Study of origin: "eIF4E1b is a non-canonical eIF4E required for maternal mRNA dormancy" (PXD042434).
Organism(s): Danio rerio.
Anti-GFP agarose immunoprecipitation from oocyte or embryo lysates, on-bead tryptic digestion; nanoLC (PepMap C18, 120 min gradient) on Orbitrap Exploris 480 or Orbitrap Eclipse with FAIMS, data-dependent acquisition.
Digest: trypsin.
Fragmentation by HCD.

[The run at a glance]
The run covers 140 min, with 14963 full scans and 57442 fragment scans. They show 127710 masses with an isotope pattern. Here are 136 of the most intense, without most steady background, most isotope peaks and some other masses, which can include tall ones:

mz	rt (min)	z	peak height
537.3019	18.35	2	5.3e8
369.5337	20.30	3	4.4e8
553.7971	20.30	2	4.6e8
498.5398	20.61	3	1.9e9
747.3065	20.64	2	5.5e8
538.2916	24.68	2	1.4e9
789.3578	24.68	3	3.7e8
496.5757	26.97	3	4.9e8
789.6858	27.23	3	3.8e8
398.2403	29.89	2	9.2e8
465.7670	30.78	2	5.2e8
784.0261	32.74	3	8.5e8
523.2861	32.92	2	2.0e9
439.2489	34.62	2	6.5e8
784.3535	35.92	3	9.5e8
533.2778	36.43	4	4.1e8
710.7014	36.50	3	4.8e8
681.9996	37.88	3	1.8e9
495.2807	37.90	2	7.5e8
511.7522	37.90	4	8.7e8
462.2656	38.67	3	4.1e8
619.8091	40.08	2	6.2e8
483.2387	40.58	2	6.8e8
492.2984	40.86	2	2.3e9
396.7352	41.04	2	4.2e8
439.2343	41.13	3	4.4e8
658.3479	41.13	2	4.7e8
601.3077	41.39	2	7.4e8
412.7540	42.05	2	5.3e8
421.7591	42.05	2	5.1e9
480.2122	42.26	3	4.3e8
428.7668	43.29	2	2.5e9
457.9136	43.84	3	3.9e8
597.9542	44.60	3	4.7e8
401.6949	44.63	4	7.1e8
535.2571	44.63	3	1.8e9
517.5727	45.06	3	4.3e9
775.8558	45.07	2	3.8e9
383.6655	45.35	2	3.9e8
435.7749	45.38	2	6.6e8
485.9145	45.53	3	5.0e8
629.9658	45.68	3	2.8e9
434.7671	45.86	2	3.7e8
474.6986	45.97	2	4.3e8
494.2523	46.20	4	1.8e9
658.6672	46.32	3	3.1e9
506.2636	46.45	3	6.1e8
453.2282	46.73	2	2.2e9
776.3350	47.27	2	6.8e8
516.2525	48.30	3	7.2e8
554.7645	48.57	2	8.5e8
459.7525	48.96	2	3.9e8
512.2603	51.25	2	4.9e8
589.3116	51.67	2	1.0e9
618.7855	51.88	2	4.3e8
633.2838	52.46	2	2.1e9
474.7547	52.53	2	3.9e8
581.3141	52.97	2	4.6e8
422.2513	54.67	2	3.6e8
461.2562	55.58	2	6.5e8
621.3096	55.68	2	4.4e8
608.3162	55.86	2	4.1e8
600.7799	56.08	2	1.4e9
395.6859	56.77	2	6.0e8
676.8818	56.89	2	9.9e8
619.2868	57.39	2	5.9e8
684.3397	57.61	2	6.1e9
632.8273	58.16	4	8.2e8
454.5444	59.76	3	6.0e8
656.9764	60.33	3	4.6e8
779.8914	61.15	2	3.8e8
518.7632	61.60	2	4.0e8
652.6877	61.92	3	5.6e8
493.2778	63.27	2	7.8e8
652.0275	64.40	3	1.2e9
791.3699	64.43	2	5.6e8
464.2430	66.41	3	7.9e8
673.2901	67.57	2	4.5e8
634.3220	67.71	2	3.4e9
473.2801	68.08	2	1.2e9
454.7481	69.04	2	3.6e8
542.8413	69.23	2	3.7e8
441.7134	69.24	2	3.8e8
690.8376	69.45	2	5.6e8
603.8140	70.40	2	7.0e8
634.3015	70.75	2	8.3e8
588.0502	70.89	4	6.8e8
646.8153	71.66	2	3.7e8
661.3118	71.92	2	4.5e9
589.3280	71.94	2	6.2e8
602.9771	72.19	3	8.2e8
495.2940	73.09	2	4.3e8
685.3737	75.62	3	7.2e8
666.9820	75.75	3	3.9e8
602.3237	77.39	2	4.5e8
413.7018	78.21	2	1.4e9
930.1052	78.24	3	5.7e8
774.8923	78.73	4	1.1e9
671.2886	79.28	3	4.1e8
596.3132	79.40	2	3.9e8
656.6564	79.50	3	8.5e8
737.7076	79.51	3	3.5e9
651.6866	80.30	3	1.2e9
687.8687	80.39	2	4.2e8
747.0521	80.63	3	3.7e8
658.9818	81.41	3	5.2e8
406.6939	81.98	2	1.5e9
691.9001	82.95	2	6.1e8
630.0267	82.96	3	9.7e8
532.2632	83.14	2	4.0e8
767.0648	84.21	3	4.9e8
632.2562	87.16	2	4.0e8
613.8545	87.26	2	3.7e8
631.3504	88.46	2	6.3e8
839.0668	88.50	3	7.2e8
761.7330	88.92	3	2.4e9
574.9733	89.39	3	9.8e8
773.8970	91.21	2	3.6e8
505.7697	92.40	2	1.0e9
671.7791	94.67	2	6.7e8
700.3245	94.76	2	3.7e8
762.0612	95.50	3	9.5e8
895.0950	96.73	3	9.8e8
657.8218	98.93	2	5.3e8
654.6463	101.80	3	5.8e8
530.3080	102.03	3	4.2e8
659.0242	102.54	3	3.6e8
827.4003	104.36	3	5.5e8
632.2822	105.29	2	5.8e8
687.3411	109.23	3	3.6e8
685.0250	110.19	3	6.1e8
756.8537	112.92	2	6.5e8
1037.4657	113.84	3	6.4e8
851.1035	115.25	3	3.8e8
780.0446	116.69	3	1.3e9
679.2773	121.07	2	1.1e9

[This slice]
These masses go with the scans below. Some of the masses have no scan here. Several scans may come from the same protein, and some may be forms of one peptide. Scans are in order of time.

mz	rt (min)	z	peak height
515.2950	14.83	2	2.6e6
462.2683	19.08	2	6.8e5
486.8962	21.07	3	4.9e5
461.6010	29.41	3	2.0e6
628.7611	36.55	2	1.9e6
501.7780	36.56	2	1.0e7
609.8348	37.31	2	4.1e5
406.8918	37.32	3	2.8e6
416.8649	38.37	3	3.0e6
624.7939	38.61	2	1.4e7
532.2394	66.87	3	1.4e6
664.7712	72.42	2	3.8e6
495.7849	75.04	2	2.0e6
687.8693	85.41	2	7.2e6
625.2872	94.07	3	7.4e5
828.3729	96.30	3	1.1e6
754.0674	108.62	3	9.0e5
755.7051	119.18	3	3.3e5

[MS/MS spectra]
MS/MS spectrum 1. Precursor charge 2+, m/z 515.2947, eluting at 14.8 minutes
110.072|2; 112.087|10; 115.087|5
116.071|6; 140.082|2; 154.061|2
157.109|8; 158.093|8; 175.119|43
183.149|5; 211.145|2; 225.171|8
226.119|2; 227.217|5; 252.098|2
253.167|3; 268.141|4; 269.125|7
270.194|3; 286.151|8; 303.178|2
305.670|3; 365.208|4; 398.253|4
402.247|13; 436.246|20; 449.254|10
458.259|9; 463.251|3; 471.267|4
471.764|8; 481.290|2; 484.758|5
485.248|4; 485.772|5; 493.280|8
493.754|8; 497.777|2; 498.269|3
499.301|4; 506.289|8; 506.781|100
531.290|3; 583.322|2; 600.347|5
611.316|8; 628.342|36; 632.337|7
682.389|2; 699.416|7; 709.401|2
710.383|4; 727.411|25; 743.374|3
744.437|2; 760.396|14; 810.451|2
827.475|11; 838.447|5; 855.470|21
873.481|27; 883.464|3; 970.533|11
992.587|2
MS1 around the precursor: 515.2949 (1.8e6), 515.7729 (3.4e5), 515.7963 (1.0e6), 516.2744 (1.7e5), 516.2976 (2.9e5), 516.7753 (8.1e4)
Hits: {"RLQTEVQR": 0.99}
Protein: VAMP (vesicle-associated membrane protein)-associated protein B and C (vapb, Q6P2B0)
Peak identities:
506.78  p-NH3 2+
175.12  y1
628.34  b5
873.48  y7
727.41  b6
855.47  b7
760.40  y6
402.25  y3
827.48  a7
112.09  immonium R-NH3
611.32  b5-NH3
157.11  y1-H2O
286.15  y2-NH3
506.29  p-H2O 2+
158.09  y1-NH3
699.42  a6
632.34  y5
600.35  a5
838.45  b7-NH3
710.38  b6-NH3
398.25  b3
499.30  b4
253.17  b2-NH3
305.67  b5-H2O 2+
743.37  y6-NH3
270.19  b2
531.29  y4
303.18  y2
481.29  b4-H2O
709.40  b6-H2O

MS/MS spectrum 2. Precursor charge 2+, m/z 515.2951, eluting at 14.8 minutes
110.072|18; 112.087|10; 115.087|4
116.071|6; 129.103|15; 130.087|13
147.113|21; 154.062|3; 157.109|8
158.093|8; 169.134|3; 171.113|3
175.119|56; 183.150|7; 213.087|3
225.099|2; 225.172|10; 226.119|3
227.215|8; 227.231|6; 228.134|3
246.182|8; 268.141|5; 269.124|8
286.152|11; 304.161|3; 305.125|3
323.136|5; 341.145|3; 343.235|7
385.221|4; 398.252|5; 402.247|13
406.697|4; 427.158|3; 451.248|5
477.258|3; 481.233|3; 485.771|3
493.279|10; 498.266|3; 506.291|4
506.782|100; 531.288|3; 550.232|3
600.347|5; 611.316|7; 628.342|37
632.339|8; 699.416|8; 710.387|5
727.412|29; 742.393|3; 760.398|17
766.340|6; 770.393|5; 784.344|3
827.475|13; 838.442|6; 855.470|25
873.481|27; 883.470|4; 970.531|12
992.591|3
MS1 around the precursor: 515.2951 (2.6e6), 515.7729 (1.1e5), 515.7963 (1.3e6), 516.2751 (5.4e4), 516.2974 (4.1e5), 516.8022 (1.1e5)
The same precursor as scan 1 and at about the same time. Recurring here: scan 1's b6, b7, y1, y3, y4, y5, y6 and y7.
Hits: {"RLQTEVQR": 0.99}
Protein: VAMP (vesicle-associated membrane protein)-associated protein B and C (vapb, Q6P2B0)
Peak identities:
506.78  p-NH3 2+
175.12  y1
628.34  b5
727.41  b6
873.48  y7
855.47  b7
760.40  y6
402.25  y3
827.48  a7
286.15  y2-NH3
112.09  immonium R-NH3
632.34  y5
157.11  y1-H2O
158.09  y1-NH3
699.42  a6
611.32  b5-NH3
838.44  b7-NH3
710.39  b6-NH3
398.25  b3
600.35  a5
506.29  p-H2O 2+
385.22  y3-NH3
228.13  int. VQ
531.29  y4
742.39  y6-H2O

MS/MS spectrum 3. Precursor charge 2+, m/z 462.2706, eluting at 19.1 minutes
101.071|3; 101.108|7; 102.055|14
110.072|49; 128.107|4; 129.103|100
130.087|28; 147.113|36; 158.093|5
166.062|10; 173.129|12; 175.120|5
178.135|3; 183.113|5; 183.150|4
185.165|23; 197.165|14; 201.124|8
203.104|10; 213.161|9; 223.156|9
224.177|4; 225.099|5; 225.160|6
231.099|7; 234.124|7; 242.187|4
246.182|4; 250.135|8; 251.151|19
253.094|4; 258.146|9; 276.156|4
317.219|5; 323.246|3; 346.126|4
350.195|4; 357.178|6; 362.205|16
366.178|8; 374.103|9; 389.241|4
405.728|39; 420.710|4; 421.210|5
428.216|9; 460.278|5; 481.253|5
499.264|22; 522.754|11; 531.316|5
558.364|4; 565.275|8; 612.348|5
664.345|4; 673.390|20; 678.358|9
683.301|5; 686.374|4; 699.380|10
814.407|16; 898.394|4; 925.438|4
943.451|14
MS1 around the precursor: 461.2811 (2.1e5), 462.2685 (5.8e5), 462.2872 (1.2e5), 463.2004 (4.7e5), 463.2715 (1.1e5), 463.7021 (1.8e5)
Hits: {"LHDIQAVK": 0.99}
Protein: Uridine 5'-monophosphate synthase (umps, B8JLL1)
Peak identities:
129.10  y1-H2O
110.07  immonium H
405.73  y7 2+
147.11  y1
130.09  y1-NH3
673.39  y6
251.15  b2
428.22  int. DIQA
223.16  a2
678.36  b6
366.18  b3
101.11  immonium K
357.18  int. DIQ
317.22  y3
246.18  y2
558.36  y5
101.07  immonium Q
Another precursor seems to contribute: KLVTEDSLHSQK/3 at m/z 462.25, with b2 242.19, y3 362.21, y4 499.26, y5 612.35, b6 686.37, y6 699.38, y7 814.41, y8 943.45

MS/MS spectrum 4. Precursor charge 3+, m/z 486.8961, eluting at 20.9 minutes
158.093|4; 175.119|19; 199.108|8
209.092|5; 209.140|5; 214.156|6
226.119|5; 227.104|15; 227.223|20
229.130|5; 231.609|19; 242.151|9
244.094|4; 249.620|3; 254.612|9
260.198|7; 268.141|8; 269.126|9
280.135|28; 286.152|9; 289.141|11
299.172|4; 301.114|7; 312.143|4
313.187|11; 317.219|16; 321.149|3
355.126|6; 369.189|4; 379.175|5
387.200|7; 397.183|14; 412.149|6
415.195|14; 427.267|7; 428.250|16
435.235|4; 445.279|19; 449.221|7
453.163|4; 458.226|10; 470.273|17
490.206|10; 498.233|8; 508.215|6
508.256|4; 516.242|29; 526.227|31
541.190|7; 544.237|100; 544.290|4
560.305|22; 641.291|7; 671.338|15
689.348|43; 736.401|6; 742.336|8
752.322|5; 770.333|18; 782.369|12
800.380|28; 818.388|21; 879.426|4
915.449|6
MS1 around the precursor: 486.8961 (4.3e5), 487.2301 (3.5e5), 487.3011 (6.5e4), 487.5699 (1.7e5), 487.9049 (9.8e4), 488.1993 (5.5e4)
Hits: {"EREEPEEDQGLK": 0.99}
Protein: Apoptotic chromatin condensation inducer 1b (acin1b, F1Q511)
Peak identities:
544.24  b4
689.35  y6
526.23  b4-H2O
516.24  a4
800.38  y7-H2O
560.31  y5
818.39  y7
445.28  y4
770.33  b6
317.22  y3
428.25  y4-NH3
227.10  int. EP
671.34  y6-H2O
397.18  b3-H2O
415.20  b3
458.23  y8 2+
286.15  b2
269.13  b2-NH3
268.14  b2-H2O
199.11  int. EP-CO
742.34  a6
449.22  y8-H2O 2+
387.20  a3
260.20  y2
427.27  y4-H2O
301.11  int. DQG
641.29  b5
915.45  y8
752.32  b6-H2O
209.09  int. EP-H2O
299.17  int. QGL
312.14  b5-H2O 2+
244.09  int. DQ
321.15  b5 2+

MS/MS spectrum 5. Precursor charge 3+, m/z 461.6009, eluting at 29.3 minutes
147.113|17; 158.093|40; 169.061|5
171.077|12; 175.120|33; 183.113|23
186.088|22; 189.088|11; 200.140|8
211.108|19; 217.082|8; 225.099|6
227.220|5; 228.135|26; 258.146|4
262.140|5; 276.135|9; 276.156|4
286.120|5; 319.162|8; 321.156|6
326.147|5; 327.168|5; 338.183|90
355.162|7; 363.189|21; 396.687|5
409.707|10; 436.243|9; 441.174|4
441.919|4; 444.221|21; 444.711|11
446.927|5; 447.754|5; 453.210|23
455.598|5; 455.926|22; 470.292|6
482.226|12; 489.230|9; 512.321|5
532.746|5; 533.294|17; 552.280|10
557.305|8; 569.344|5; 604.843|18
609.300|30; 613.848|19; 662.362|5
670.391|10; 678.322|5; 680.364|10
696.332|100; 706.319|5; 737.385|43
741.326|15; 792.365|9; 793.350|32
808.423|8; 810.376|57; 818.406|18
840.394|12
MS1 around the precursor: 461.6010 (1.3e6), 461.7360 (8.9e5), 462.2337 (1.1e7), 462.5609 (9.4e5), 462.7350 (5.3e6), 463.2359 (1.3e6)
Hits: {"RLIEGTIRPGDR": 0.99}
Protein: Uridine 5'-monophosphate synthase (umps, B8JLL1)
Peak identities:
158.09  y1-NH3
175.12  y1
455.93  p-NH3 3+
444.22  y4
613.85  y11 2+
604.84  b11 2+
670.39  b6
436.24  y8 2+
557.31  y10 2+
470.29  b8 2+
455.60  p-H2O 3+
512.32  b4
569.34  b5
Another precursor seems to contribute: LNSGVDYR/2 at m/z 462.23, with b2 228.14, y2 338.18, y3 453.21, y4 552.28, y5 609.30, y6 696.33, y7 810.38

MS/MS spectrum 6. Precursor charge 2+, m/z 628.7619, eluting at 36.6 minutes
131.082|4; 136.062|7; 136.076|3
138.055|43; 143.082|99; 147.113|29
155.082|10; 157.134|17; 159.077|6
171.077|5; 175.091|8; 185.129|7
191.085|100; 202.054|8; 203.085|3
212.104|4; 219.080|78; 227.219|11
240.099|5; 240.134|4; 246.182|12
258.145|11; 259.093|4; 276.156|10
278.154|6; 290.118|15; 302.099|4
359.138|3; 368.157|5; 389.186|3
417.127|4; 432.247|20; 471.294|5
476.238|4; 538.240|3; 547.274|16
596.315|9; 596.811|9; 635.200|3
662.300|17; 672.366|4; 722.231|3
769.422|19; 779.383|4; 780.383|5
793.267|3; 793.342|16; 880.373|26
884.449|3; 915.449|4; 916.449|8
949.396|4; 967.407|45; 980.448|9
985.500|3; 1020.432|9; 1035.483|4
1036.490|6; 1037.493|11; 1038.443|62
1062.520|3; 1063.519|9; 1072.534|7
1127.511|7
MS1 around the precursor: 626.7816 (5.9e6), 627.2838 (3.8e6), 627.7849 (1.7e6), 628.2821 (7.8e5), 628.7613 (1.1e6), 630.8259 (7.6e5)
Hits: {"SMASSMDDGEVK": 0.99}
Protein: VAMP (vesicle-associated membrane protein)-associated protein B and C (vapb, Q6P2B0)
Peak identities:
191.09  a2
219.08  b2
1038.44  y10
967.41  y9
147.11  y1
880.37  y8
432.25  y4
662.30  y6
793.34  y7
547.27  y5
290.12  b3
246.18  y2
1020.43  y10-H2O
175.09  int. MA-CO
159.08  int. AS
949.40  y9-H2O
302.10  int. DGE
131.08  int. AS-CO
417.13  int. DDGE
203.09  int. MA
359.14  b4-H2O
Another precursor seems to contribute: ALSTDPNSPNLK/2 at m/z 628.83, with b2 185.13, y4 471.29, y6 672.37, y7 769.42, y8 884.45, y9 985.50, y10 1072.53

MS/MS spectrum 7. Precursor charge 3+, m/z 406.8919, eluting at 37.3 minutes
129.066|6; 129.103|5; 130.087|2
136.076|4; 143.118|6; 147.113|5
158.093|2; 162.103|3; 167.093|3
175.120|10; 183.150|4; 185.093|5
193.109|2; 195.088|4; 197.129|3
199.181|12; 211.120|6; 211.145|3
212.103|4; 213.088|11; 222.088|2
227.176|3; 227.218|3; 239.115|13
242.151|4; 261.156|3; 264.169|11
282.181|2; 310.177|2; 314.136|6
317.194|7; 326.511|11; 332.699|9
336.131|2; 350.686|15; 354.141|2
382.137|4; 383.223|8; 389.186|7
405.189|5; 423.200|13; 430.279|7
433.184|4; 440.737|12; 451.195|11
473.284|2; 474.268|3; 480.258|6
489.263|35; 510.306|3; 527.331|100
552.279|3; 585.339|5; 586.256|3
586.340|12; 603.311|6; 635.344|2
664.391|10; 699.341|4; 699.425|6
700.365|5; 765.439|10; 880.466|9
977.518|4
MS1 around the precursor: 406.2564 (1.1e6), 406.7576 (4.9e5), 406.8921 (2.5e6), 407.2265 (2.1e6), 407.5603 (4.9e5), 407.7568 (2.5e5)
Hits: {"AGLPDTHPLAAR": 0.99}
Protein: Uridine 5'-monophosphate synthase (umps, B8JLL1)
Peak identities:
527.33  y5
489.26  y9 2+
239.12  int. TH
440.74  y8 2+
326.51  y9 3+
451.20  int. PDTH
213.09  int. PD
264.17  y5 2+
175.12  y1
664.39  y6
765.44  y7
880.47  y8
332.70  y6 2+
383.22  y7 2+
317.19  y3
430.28  y4
480.26  y9-H2O 2+
129.07  b2
314.14  int. PDT
211.12  int. TH-CO
185.09  int. PD-CO
183.15  int. LP-CO
242.15  b3
977.52  y9
510.31  y5-NH3
211.15  int. LP
158.09  y1-NH3
354.14  int. DTH
282.18  int. PLA
336.13  int. DTH-H2O

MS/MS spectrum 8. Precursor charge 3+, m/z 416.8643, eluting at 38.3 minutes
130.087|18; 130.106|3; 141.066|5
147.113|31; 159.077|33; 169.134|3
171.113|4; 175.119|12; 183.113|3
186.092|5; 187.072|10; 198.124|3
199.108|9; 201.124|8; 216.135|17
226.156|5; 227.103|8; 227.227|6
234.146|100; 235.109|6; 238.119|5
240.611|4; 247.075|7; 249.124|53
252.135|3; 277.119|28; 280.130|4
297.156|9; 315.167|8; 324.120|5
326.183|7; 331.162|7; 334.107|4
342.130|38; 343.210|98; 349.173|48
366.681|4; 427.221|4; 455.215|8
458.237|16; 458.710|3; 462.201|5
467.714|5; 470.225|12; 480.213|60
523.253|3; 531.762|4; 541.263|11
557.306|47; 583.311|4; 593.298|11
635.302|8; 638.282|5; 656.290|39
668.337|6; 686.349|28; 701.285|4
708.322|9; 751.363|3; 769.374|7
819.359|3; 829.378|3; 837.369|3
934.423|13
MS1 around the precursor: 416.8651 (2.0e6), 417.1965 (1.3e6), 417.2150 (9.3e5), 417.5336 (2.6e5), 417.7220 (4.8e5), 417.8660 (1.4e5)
Hits: {"DAKPEDLMDSK": 0.99}
Protein: VAMP (vesicle-associated membrane protein)-associated protein B and C (vapb, Q6P2B0)
Peak identities:
234.15  y2
480.21  y4
349.17  y3
656.29  b6
342.13  int. PED
159.08  a2
147.11  y1
130.09  y1-NH3
216.14  y2-H2O
934.42  y8
470.23  int. KPED
541.26  b5
593.30  y5
187.07  b2
199.11  int. PE-CO
297.16  y5 2+
708.32  y6
455.22  int. PEDL
315.17  b3
227.10  int. PE
247.08  int. MD
769.37  b7
331.16  y3-H2O
638.28  b6-H2O
324.12  int. PED-H2O
226.16  int. KP
467.71  y8 2+
462.20  y4-H2O
701.29  int. PEDLMD
240.61  y4 2+
334.11  int. MDS
531.76  y9 2+
458.71  y8-H2O 2+
523.25  b5-H2O
837.37  y7
751.36  b7-H2O
819.36  y7-H2O

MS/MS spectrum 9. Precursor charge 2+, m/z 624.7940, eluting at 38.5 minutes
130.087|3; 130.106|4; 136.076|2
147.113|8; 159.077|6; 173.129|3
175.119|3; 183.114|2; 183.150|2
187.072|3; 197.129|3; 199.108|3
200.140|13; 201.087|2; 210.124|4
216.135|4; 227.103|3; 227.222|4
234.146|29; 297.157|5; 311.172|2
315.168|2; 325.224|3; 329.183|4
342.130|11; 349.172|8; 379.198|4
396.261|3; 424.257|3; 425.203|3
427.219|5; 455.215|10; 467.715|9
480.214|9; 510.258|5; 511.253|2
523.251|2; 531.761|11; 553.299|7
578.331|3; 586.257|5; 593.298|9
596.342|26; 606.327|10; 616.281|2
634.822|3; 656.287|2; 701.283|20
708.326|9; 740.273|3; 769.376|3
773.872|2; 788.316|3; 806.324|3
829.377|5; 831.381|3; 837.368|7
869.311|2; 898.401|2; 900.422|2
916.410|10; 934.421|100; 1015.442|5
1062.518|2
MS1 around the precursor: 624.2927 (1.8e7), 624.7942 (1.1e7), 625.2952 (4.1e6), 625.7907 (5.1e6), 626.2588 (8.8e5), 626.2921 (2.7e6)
The same neutral mass as scan 8, in a different charge state and at about the same time. The peaks in common include that scan's y3, y4, y5, y6, y7, y8, y8 2+ and y9 2+.
Hits: {"DAKPEDLMDSK": 0.99}
Protein: VAMP (vesicle-associated membrane protein)-associated protein B and C (vapb, Q6P2B0)
Peak identities:
934.42  y8
234.15  y2
701.28  int. PEDLMD
200.14  int. AK
342.13  int. PED
531.76  y9 2+
455.22  int. PEDL
916.41  y8-H2O
467.72  y8 2+
593.30  y5
480.21  y4
708.33  y6
349.17  y3
147.11  y1
837.37  y7
159.08  a2
586.26  int. PEDLM
1015.44  b9
216.14  y2-H2O
130.09  y1-NH3
227.10  int. PE
769.38  b7
199.11  int. PE-CO
187.07  b2
1062.52  y9
900.42  b8
656.29  b6
315.17  b3
616.28  p-NH3 2+
523.25  b5-H2O

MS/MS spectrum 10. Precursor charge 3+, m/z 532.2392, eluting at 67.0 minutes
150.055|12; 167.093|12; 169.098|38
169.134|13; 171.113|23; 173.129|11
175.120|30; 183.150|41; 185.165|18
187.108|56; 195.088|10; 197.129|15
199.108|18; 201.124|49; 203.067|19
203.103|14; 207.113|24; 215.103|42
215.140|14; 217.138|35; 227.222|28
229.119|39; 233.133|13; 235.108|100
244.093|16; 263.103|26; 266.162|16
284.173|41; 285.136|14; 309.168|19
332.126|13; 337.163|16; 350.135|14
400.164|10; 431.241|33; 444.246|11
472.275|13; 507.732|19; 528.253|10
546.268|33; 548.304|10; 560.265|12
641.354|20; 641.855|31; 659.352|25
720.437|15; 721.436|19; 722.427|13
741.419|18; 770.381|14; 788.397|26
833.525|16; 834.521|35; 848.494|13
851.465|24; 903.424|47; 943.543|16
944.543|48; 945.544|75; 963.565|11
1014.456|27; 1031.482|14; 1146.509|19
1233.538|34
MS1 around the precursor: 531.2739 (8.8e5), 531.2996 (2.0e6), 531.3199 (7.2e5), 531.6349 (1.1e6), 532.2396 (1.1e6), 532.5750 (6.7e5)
Hits: {"VDFSDQDELDFHK": 0.99}
Protein: Apoptotic chromatin condensation inducer 1b (acin1b, F1Q511)
Peak identities:
187.11  a2
903.42  y7
215.10  b2
284.17  y2
1233.54  y10
546.27  y4
431.24  y3
1014.46  y8-NH3
788.40  y6
659.35  y5
1146.51  y9
507.73  y8-NH3 2+
266.16  y2-H2O
770.38  y6-H2O
1031.48  y8
350.14  int. DFS
332.13  int. DFS-H2O
528.25  y4-H2O
400.16  int. DFH

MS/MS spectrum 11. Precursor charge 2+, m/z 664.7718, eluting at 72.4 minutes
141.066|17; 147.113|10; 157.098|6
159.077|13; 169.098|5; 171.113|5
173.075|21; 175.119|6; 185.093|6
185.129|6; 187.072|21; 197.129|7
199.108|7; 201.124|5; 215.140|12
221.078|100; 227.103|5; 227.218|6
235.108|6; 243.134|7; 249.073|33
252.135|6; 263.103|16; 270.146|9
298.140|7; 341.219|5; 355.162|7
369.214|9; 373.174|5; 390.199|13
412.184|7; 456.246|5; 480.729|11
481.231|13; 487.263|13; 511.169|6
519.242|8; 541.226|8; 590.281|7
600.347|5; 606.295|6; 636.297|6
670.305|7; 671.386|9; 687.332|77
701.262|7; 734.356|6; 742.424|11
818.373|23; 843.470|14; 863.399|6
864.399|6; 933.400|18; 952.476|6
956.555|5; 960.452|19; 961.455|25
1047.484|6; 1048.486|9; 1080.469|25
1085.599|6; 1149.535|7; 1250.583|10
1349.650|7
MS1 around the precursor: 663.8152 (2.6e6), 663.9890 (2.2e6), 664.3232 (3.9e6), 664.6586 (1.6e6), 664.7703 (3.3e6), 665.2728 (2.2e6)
Hits: {"C[+45.9877]VFDMPAENEK": 0.90}
Protein: VAMP (vesicle-associated membrane protein)-associated protein B and C (vapb, Q6P2B0)
Peak identities:
221.08  a2
687.33  y6
249.07  b2
1080.47  y9
818.37  y7
933.40  y8
263.10  int. FD
390.20  y3
147.11  y1
519.24  y4
541.23  int. PAENE
412.18  int. PAEN
670.31  y6-NH3
590.28  y5
298.14  int. PAE
235.11  int. FD-CO
511.17  b4
169.10  int. PA
373.17  y3-NH3

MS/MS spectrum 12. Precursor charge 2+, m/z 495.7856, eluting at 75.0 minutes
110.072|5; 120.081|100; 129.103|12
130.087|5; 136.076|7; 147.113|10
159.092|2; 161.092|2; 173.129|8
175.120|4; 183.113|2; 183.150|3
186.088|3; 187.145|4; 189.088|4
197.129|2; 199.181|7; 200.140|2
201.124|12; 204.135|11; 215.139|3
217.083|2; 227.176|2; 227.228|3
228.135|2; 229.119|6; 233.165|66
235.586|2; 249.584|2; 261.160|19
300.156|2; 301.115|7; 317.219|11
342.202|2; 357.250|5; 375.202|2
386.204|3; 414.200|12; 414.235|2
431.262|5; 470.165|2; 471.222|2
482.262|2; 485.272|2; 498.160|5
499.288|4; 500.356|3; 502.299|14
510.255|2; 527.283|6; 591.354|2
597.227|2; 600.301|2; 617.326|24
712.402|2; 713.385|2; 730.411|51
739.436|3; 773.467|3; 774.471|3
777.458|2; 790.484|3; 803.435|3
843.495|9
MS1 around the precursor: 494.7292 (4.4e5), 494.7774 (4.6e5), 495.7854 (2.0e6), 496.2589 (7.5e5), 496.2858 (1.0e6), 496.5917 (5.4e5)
Hits: {"FLVEQINK": 0.40, "FIVEQLNK": 0.40}
Protein: Uncharacterized protein (LOC101882676, A0AC58HLT1)
Peak identities, taking the likeliest candidate:
120.08  immonium F
233.17  a2
730.41  b6
617.33  b5
261.16  b2
502.30  y4
201.12  int. VE-CO
129.10  y1-H2O
147.11  y1
843.50  y7
229.12  int. VE
130.09  y1-NH3
228.14  int. IN
342.20  int. LVE
200.14  int. IN-CO
713.39  b6-NH3
600.30  b5-NH3
712.40  b6-H2O
485.27  y4-NH3

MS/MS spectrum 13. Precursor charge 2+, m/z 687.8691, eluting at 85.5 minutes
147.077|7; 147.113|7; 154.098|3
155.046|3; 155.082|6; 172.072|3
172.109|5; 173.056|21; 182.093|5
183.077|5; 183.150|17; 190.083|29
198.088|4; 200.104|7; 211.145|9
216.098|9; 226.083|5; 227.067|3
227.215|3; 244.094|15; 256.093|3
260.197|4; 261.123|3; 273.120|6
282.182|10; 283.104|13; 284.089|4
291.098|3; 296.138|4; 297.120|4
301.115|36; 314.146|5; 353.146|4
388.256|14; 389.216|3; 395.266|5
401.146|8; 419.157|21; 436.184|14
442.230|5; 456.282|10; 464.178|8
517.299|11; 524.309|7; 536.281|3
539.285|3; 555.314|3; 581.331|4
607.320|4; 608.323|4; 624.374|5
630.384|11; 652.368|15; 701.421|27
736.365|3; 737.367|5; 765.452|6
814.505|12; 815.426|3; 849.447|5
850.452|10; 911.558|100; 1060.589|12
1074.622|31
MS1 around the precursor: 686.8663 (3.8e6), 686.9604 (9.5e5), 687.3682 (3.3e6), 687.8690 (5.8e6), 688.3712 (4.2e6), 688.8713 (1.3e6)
Hits: no peptide assigned

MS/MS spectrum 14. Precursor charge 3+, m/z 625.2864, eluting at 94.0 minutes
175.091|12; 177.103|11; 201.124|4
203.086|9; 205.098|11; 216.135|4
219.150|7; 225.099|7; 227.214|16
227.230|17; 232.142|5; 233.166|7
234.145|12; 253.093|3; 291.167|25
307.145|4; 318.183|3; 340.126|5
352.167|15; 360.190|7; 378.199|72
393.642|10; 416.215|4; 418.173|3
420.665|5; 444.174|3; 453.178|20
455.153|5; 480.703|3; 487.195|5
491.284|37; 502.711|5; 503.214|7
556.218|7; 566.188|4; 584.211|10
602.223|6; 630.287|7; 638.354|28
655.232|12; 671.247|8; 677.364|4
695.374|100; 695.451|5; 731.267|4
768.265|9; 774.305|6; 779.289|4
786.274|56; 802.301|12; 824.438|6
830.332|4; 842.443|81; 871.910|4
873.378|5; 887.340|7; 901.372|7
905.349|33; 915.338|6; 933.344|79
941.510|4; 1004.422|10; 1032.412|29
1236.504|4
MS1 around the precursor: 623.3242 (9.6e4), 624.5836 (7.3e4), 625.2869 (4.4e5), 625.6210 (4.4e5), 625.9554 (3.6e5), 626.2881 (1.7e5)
Hits: {"MAEDHSDFVFGFISGSK": 0.99}
Protein: Uridine 5'-monophosphate synthase (umps, B8JLL1)
Peak identities:
695.37  y7
842.44  y8
933.34  b8
378.20  y4
786.27  b7
491.28  y5
905.35  a8
1032.41  b9
638.35  y6
291.17  y3
453.18  int. AEDH
352.17  int. FGF
234.15  y2
175.09  a2
205.10  int. FG
177.10  int. FG-CO
393.64  b7 2+
1004.42  a9
584.21  b5
203.09  b2
768.27  b7-H2O
671.25  b6
556.22  a5
360.19  y4-H2O
225.10  int. HS
915.34  b8-H2O
824.44  y8-H2O
340.13  int. DHS
487.20  int. HSDF
455.15  int. DHSD
201.12  int. IS
941.51  y9
677.36  y7-H2O
871.91  y16 2+
216.14  y2-H2O
1236.50  b11
318.18  int. GFI
253.09  int. DH

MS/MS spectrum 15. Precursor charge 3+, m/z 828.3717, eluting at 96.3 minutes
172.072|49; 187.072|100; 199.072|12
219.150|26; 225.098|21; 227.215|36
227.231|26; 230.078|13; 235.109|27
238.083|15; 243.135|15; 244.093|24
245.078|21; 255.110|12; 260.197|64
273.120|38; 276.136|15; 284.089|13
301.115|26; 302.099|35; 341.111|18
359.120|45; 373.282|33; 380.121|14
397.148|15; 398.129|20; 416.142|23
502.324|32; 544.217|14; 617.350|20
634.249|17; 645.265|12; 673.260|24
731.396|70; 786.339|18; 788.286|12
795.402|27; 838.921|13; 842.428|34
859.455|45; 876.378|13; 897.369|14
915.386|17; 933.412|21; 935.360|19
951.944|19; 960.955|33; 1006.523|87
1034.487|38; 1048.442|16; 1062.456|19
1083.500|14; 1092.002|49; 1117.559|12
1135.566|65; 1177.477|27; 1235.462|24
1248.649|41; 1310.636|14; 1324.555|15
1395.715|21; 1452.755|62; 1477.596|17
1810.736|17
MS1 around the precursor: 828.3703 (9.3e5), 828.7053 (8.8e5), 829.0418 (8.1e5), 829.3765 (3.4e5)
Hits: {"GGGEDFEDSHGFLEFQNDEILK": 0.99}
Protein: Sodium/calcium exchanger 1b isoform X1 (slc8a1b, A0AC58HNW2)
Peak identities:
187.07  int. GE
1006.52  y8
731.40  y6
1135.57  y9
260.20  y2
1092.00  y18 2+
172.07  b3
859.46  y7
359.12  int. NDE
1248.65  y10
273.12  a4
1034.49  y17 2+
302.10  int. GED
842.43  y7-NH3
373.28  y3
960.96  y16 2+
502.32  y4
795.40  y13 2+
301.12  b4
244.09  int. GGE
1235.46  b12
416.14  b5
1395.72  y11
245.08  int. ED
225.10  int. SH
617.35  y5
398.13  b5-H2O
951.94  y16-H2O 2+
341.11  int. NDE-H2O
1477.60  b14
276.14  int. FQ
397.15  int. DSHG
243.14  int. LE
838.92  y14 2+
230.08  int. ND
284.09  int. GED-H2O
1117.56  y9-H2O

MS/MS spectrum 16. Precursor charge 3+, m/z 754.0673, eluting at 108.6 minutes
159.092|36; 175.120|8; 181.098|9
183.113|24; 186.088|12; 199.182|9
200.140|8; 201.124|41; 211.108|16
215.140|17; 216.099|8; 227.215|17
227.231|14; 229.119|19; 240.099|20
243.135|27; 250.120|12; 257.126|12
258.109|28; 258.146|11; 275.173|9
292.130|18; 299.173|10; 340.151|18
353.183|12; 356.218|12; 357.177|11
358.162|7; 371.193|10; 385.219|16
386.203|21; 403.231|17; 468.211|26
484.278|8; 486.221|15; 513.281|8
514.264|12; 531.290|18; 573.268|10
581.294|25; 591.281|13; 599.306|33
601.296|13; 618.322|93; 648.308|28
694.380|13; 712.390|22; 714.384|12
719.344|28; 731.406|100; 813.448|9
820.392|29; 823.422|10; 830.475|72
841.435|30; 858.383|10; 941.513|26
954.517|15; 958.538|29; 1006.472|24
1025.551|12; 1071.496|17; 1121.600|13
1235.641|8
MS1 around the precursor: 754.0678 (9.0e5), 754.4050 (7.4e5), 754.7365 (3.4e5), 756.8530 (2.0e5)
Hits: {"EVEQLIELANYQVLSQQQK": 0.99}
Protein: Sodium/calcium exchanger 1b isoform X1 (slc8a1b, A0AC58HNW2)
Peak identities:
731.41  y6
618.32  y5
830.48  y7
201.12  a2
599.31  b5
841.44  b7
958.54  y8
258.11  int. EQ
243.14  int. IE
941.51  y8-NH3
468.21  b4-H2O
581.29  b5-H2O
712.39  b6
386.20  y3-NH3
240.10  int. EQ-H2O
229.12  b2
531.29  y4
340.15  b3-H2O
292.13  int. YQ
215.14  int. IE-CO
403.23  y3
211.11  b2-H2O
385.22  y3-H2O
954.52  b8
486.22  b4
1121.60  y9
601.30  y5-NH3
694.38  b6-H2O
186.09  int. AN
514.26  y4-NH3
257.13  int. QQ
356.22  int. LIE
1025.55  b9
353.18  int. EQL-H2O
714.38  y6-NH3
258.15  y2-NH3
357.18  int. VEQ
371.19  int. EQL
823.42  b7-H2O
299.17  int. LAN
813.45  y7-NH3
275.17  y2
1235.64  y10
216.10  int. SQ
484.28  int. EQLI
513.28  y4-H2O
358.16  b3

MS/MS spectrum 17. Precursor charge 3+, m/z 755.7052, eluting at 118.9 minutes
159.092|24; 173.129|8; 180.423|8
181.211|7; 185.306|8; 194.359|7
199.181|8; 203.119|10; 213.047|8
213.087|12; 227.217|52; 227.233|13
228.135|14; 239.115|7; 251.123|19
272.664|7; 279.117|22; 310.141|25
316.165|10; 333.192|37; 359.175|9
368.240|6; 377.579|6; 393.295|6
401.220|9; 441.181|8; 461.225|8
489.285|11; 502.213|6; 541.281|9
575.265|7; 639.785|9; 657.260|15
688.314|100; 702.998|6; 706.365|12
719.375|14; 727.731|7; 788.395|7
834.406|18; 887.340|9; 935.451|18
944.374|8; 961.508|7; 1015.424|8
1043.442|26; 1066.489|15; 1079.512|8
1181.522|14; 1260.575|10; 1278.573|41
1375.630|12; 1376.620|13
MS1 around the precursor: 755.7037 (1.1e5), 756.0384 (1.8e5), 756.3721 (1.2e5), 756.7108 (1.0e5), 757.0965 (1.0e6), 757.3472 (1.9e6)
Hits: {"FMVQSLLAPPDMTDTEGVWK": 0.99}
Protein: VAMP (vesicle-associated membrane protein)-associated protein B and C (vapb, Q6P2B0)
Peak identities:
688.31  y12 2+
1278.57  y11
333.19  y2
310.14  int. PPD
159.09  immonium W
279.12  b2
251.12  a2
935.45  y8
834.41  y7
1066.49  y9
657.26  int. PPDMTD
719.38  y6
228.14  int. VQ
1181.52  y10
706.37  b6
213.09  int. PD
1375.63  y12
489.29  y4
1260.58  y11-H2O
316.17  y2-NH3
639.79  y11 2+
359.18  int. MVQ
441.18  int. PPDM
575.27  b5-H2O

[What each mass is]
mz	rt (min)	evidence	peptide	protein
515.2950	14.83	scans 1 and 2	RLQTEVQR	vapb
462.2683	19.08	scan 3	LHDIQAVK	umps
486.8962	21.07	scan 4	EREEPEEDQGLK	acin1b
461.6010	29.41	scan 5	RLIEGTIRPGDR	umps
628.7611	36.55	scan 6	SMASSMDDGEVK	vapb
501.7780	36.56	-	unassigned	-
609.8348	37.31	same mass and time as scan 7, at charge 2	AGLPDTHPLAAR	umps
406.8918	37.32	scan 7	AGLPDTHPLAAR	umps
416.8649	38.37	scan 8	DAKPEDLMDSK	vapb
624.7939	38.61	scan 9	DAKPEDLMDSK	vapb
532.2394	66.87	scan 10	VDFSDQDELDFHK	acin1b
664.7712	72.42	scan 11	C[+45.9877]VFDMPAENEK	vapb
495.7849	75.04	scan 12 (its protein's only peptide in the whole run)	FLVEQINK (I or L uncertain)	Uncharacterized protein (A0AC58HLT1) (rests on one peptide)
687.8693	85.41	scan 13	unassigned	-
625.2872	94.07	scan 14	MAEDHSDFVFGFISGSK	umps
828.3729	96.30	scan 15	GGGEDFEDSHGFLEFQNDEILK	slc8a1b
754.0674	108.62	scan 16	EVEQLIELANYQVLSQQQK	slc8a1b
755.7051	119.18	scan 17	FMVQSLLAPPDMTDTEGVWK	vapb

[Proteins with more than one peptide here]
- Scans 1, 2, 6, 8, 9, 11 and 17: 5 peptides of VAMP (vesicle-associated membrane protein)-associated protein B and C (vapb, Q6P2B0). These scans cover residues 88-118, 121-131, 155-166 and 174-181 of its 243 residues.
- Scans 3, 5, 7 and 14: 4 peptides of Uridine 5'-monophosphate synthase (umps, B8JLL1). These scans cover residues 13-20, 105-116, 228-239 and 386-402 of its 479 residues.
- Scans 4 and 10: 2 peptides of Apoptotic chromatin condensation inducer 1b (acin1b, F1Q511). These scans cover residues 793-804 and 985-997 of its 1259 residues.
- Scans 15 and 16: 2 peptides of Sodium/calcium exchanger 1b isoform X1 (slc8a1b, A0AC58HNW2). These scans cover residues 346-364 and 588-609 of its 944 residues.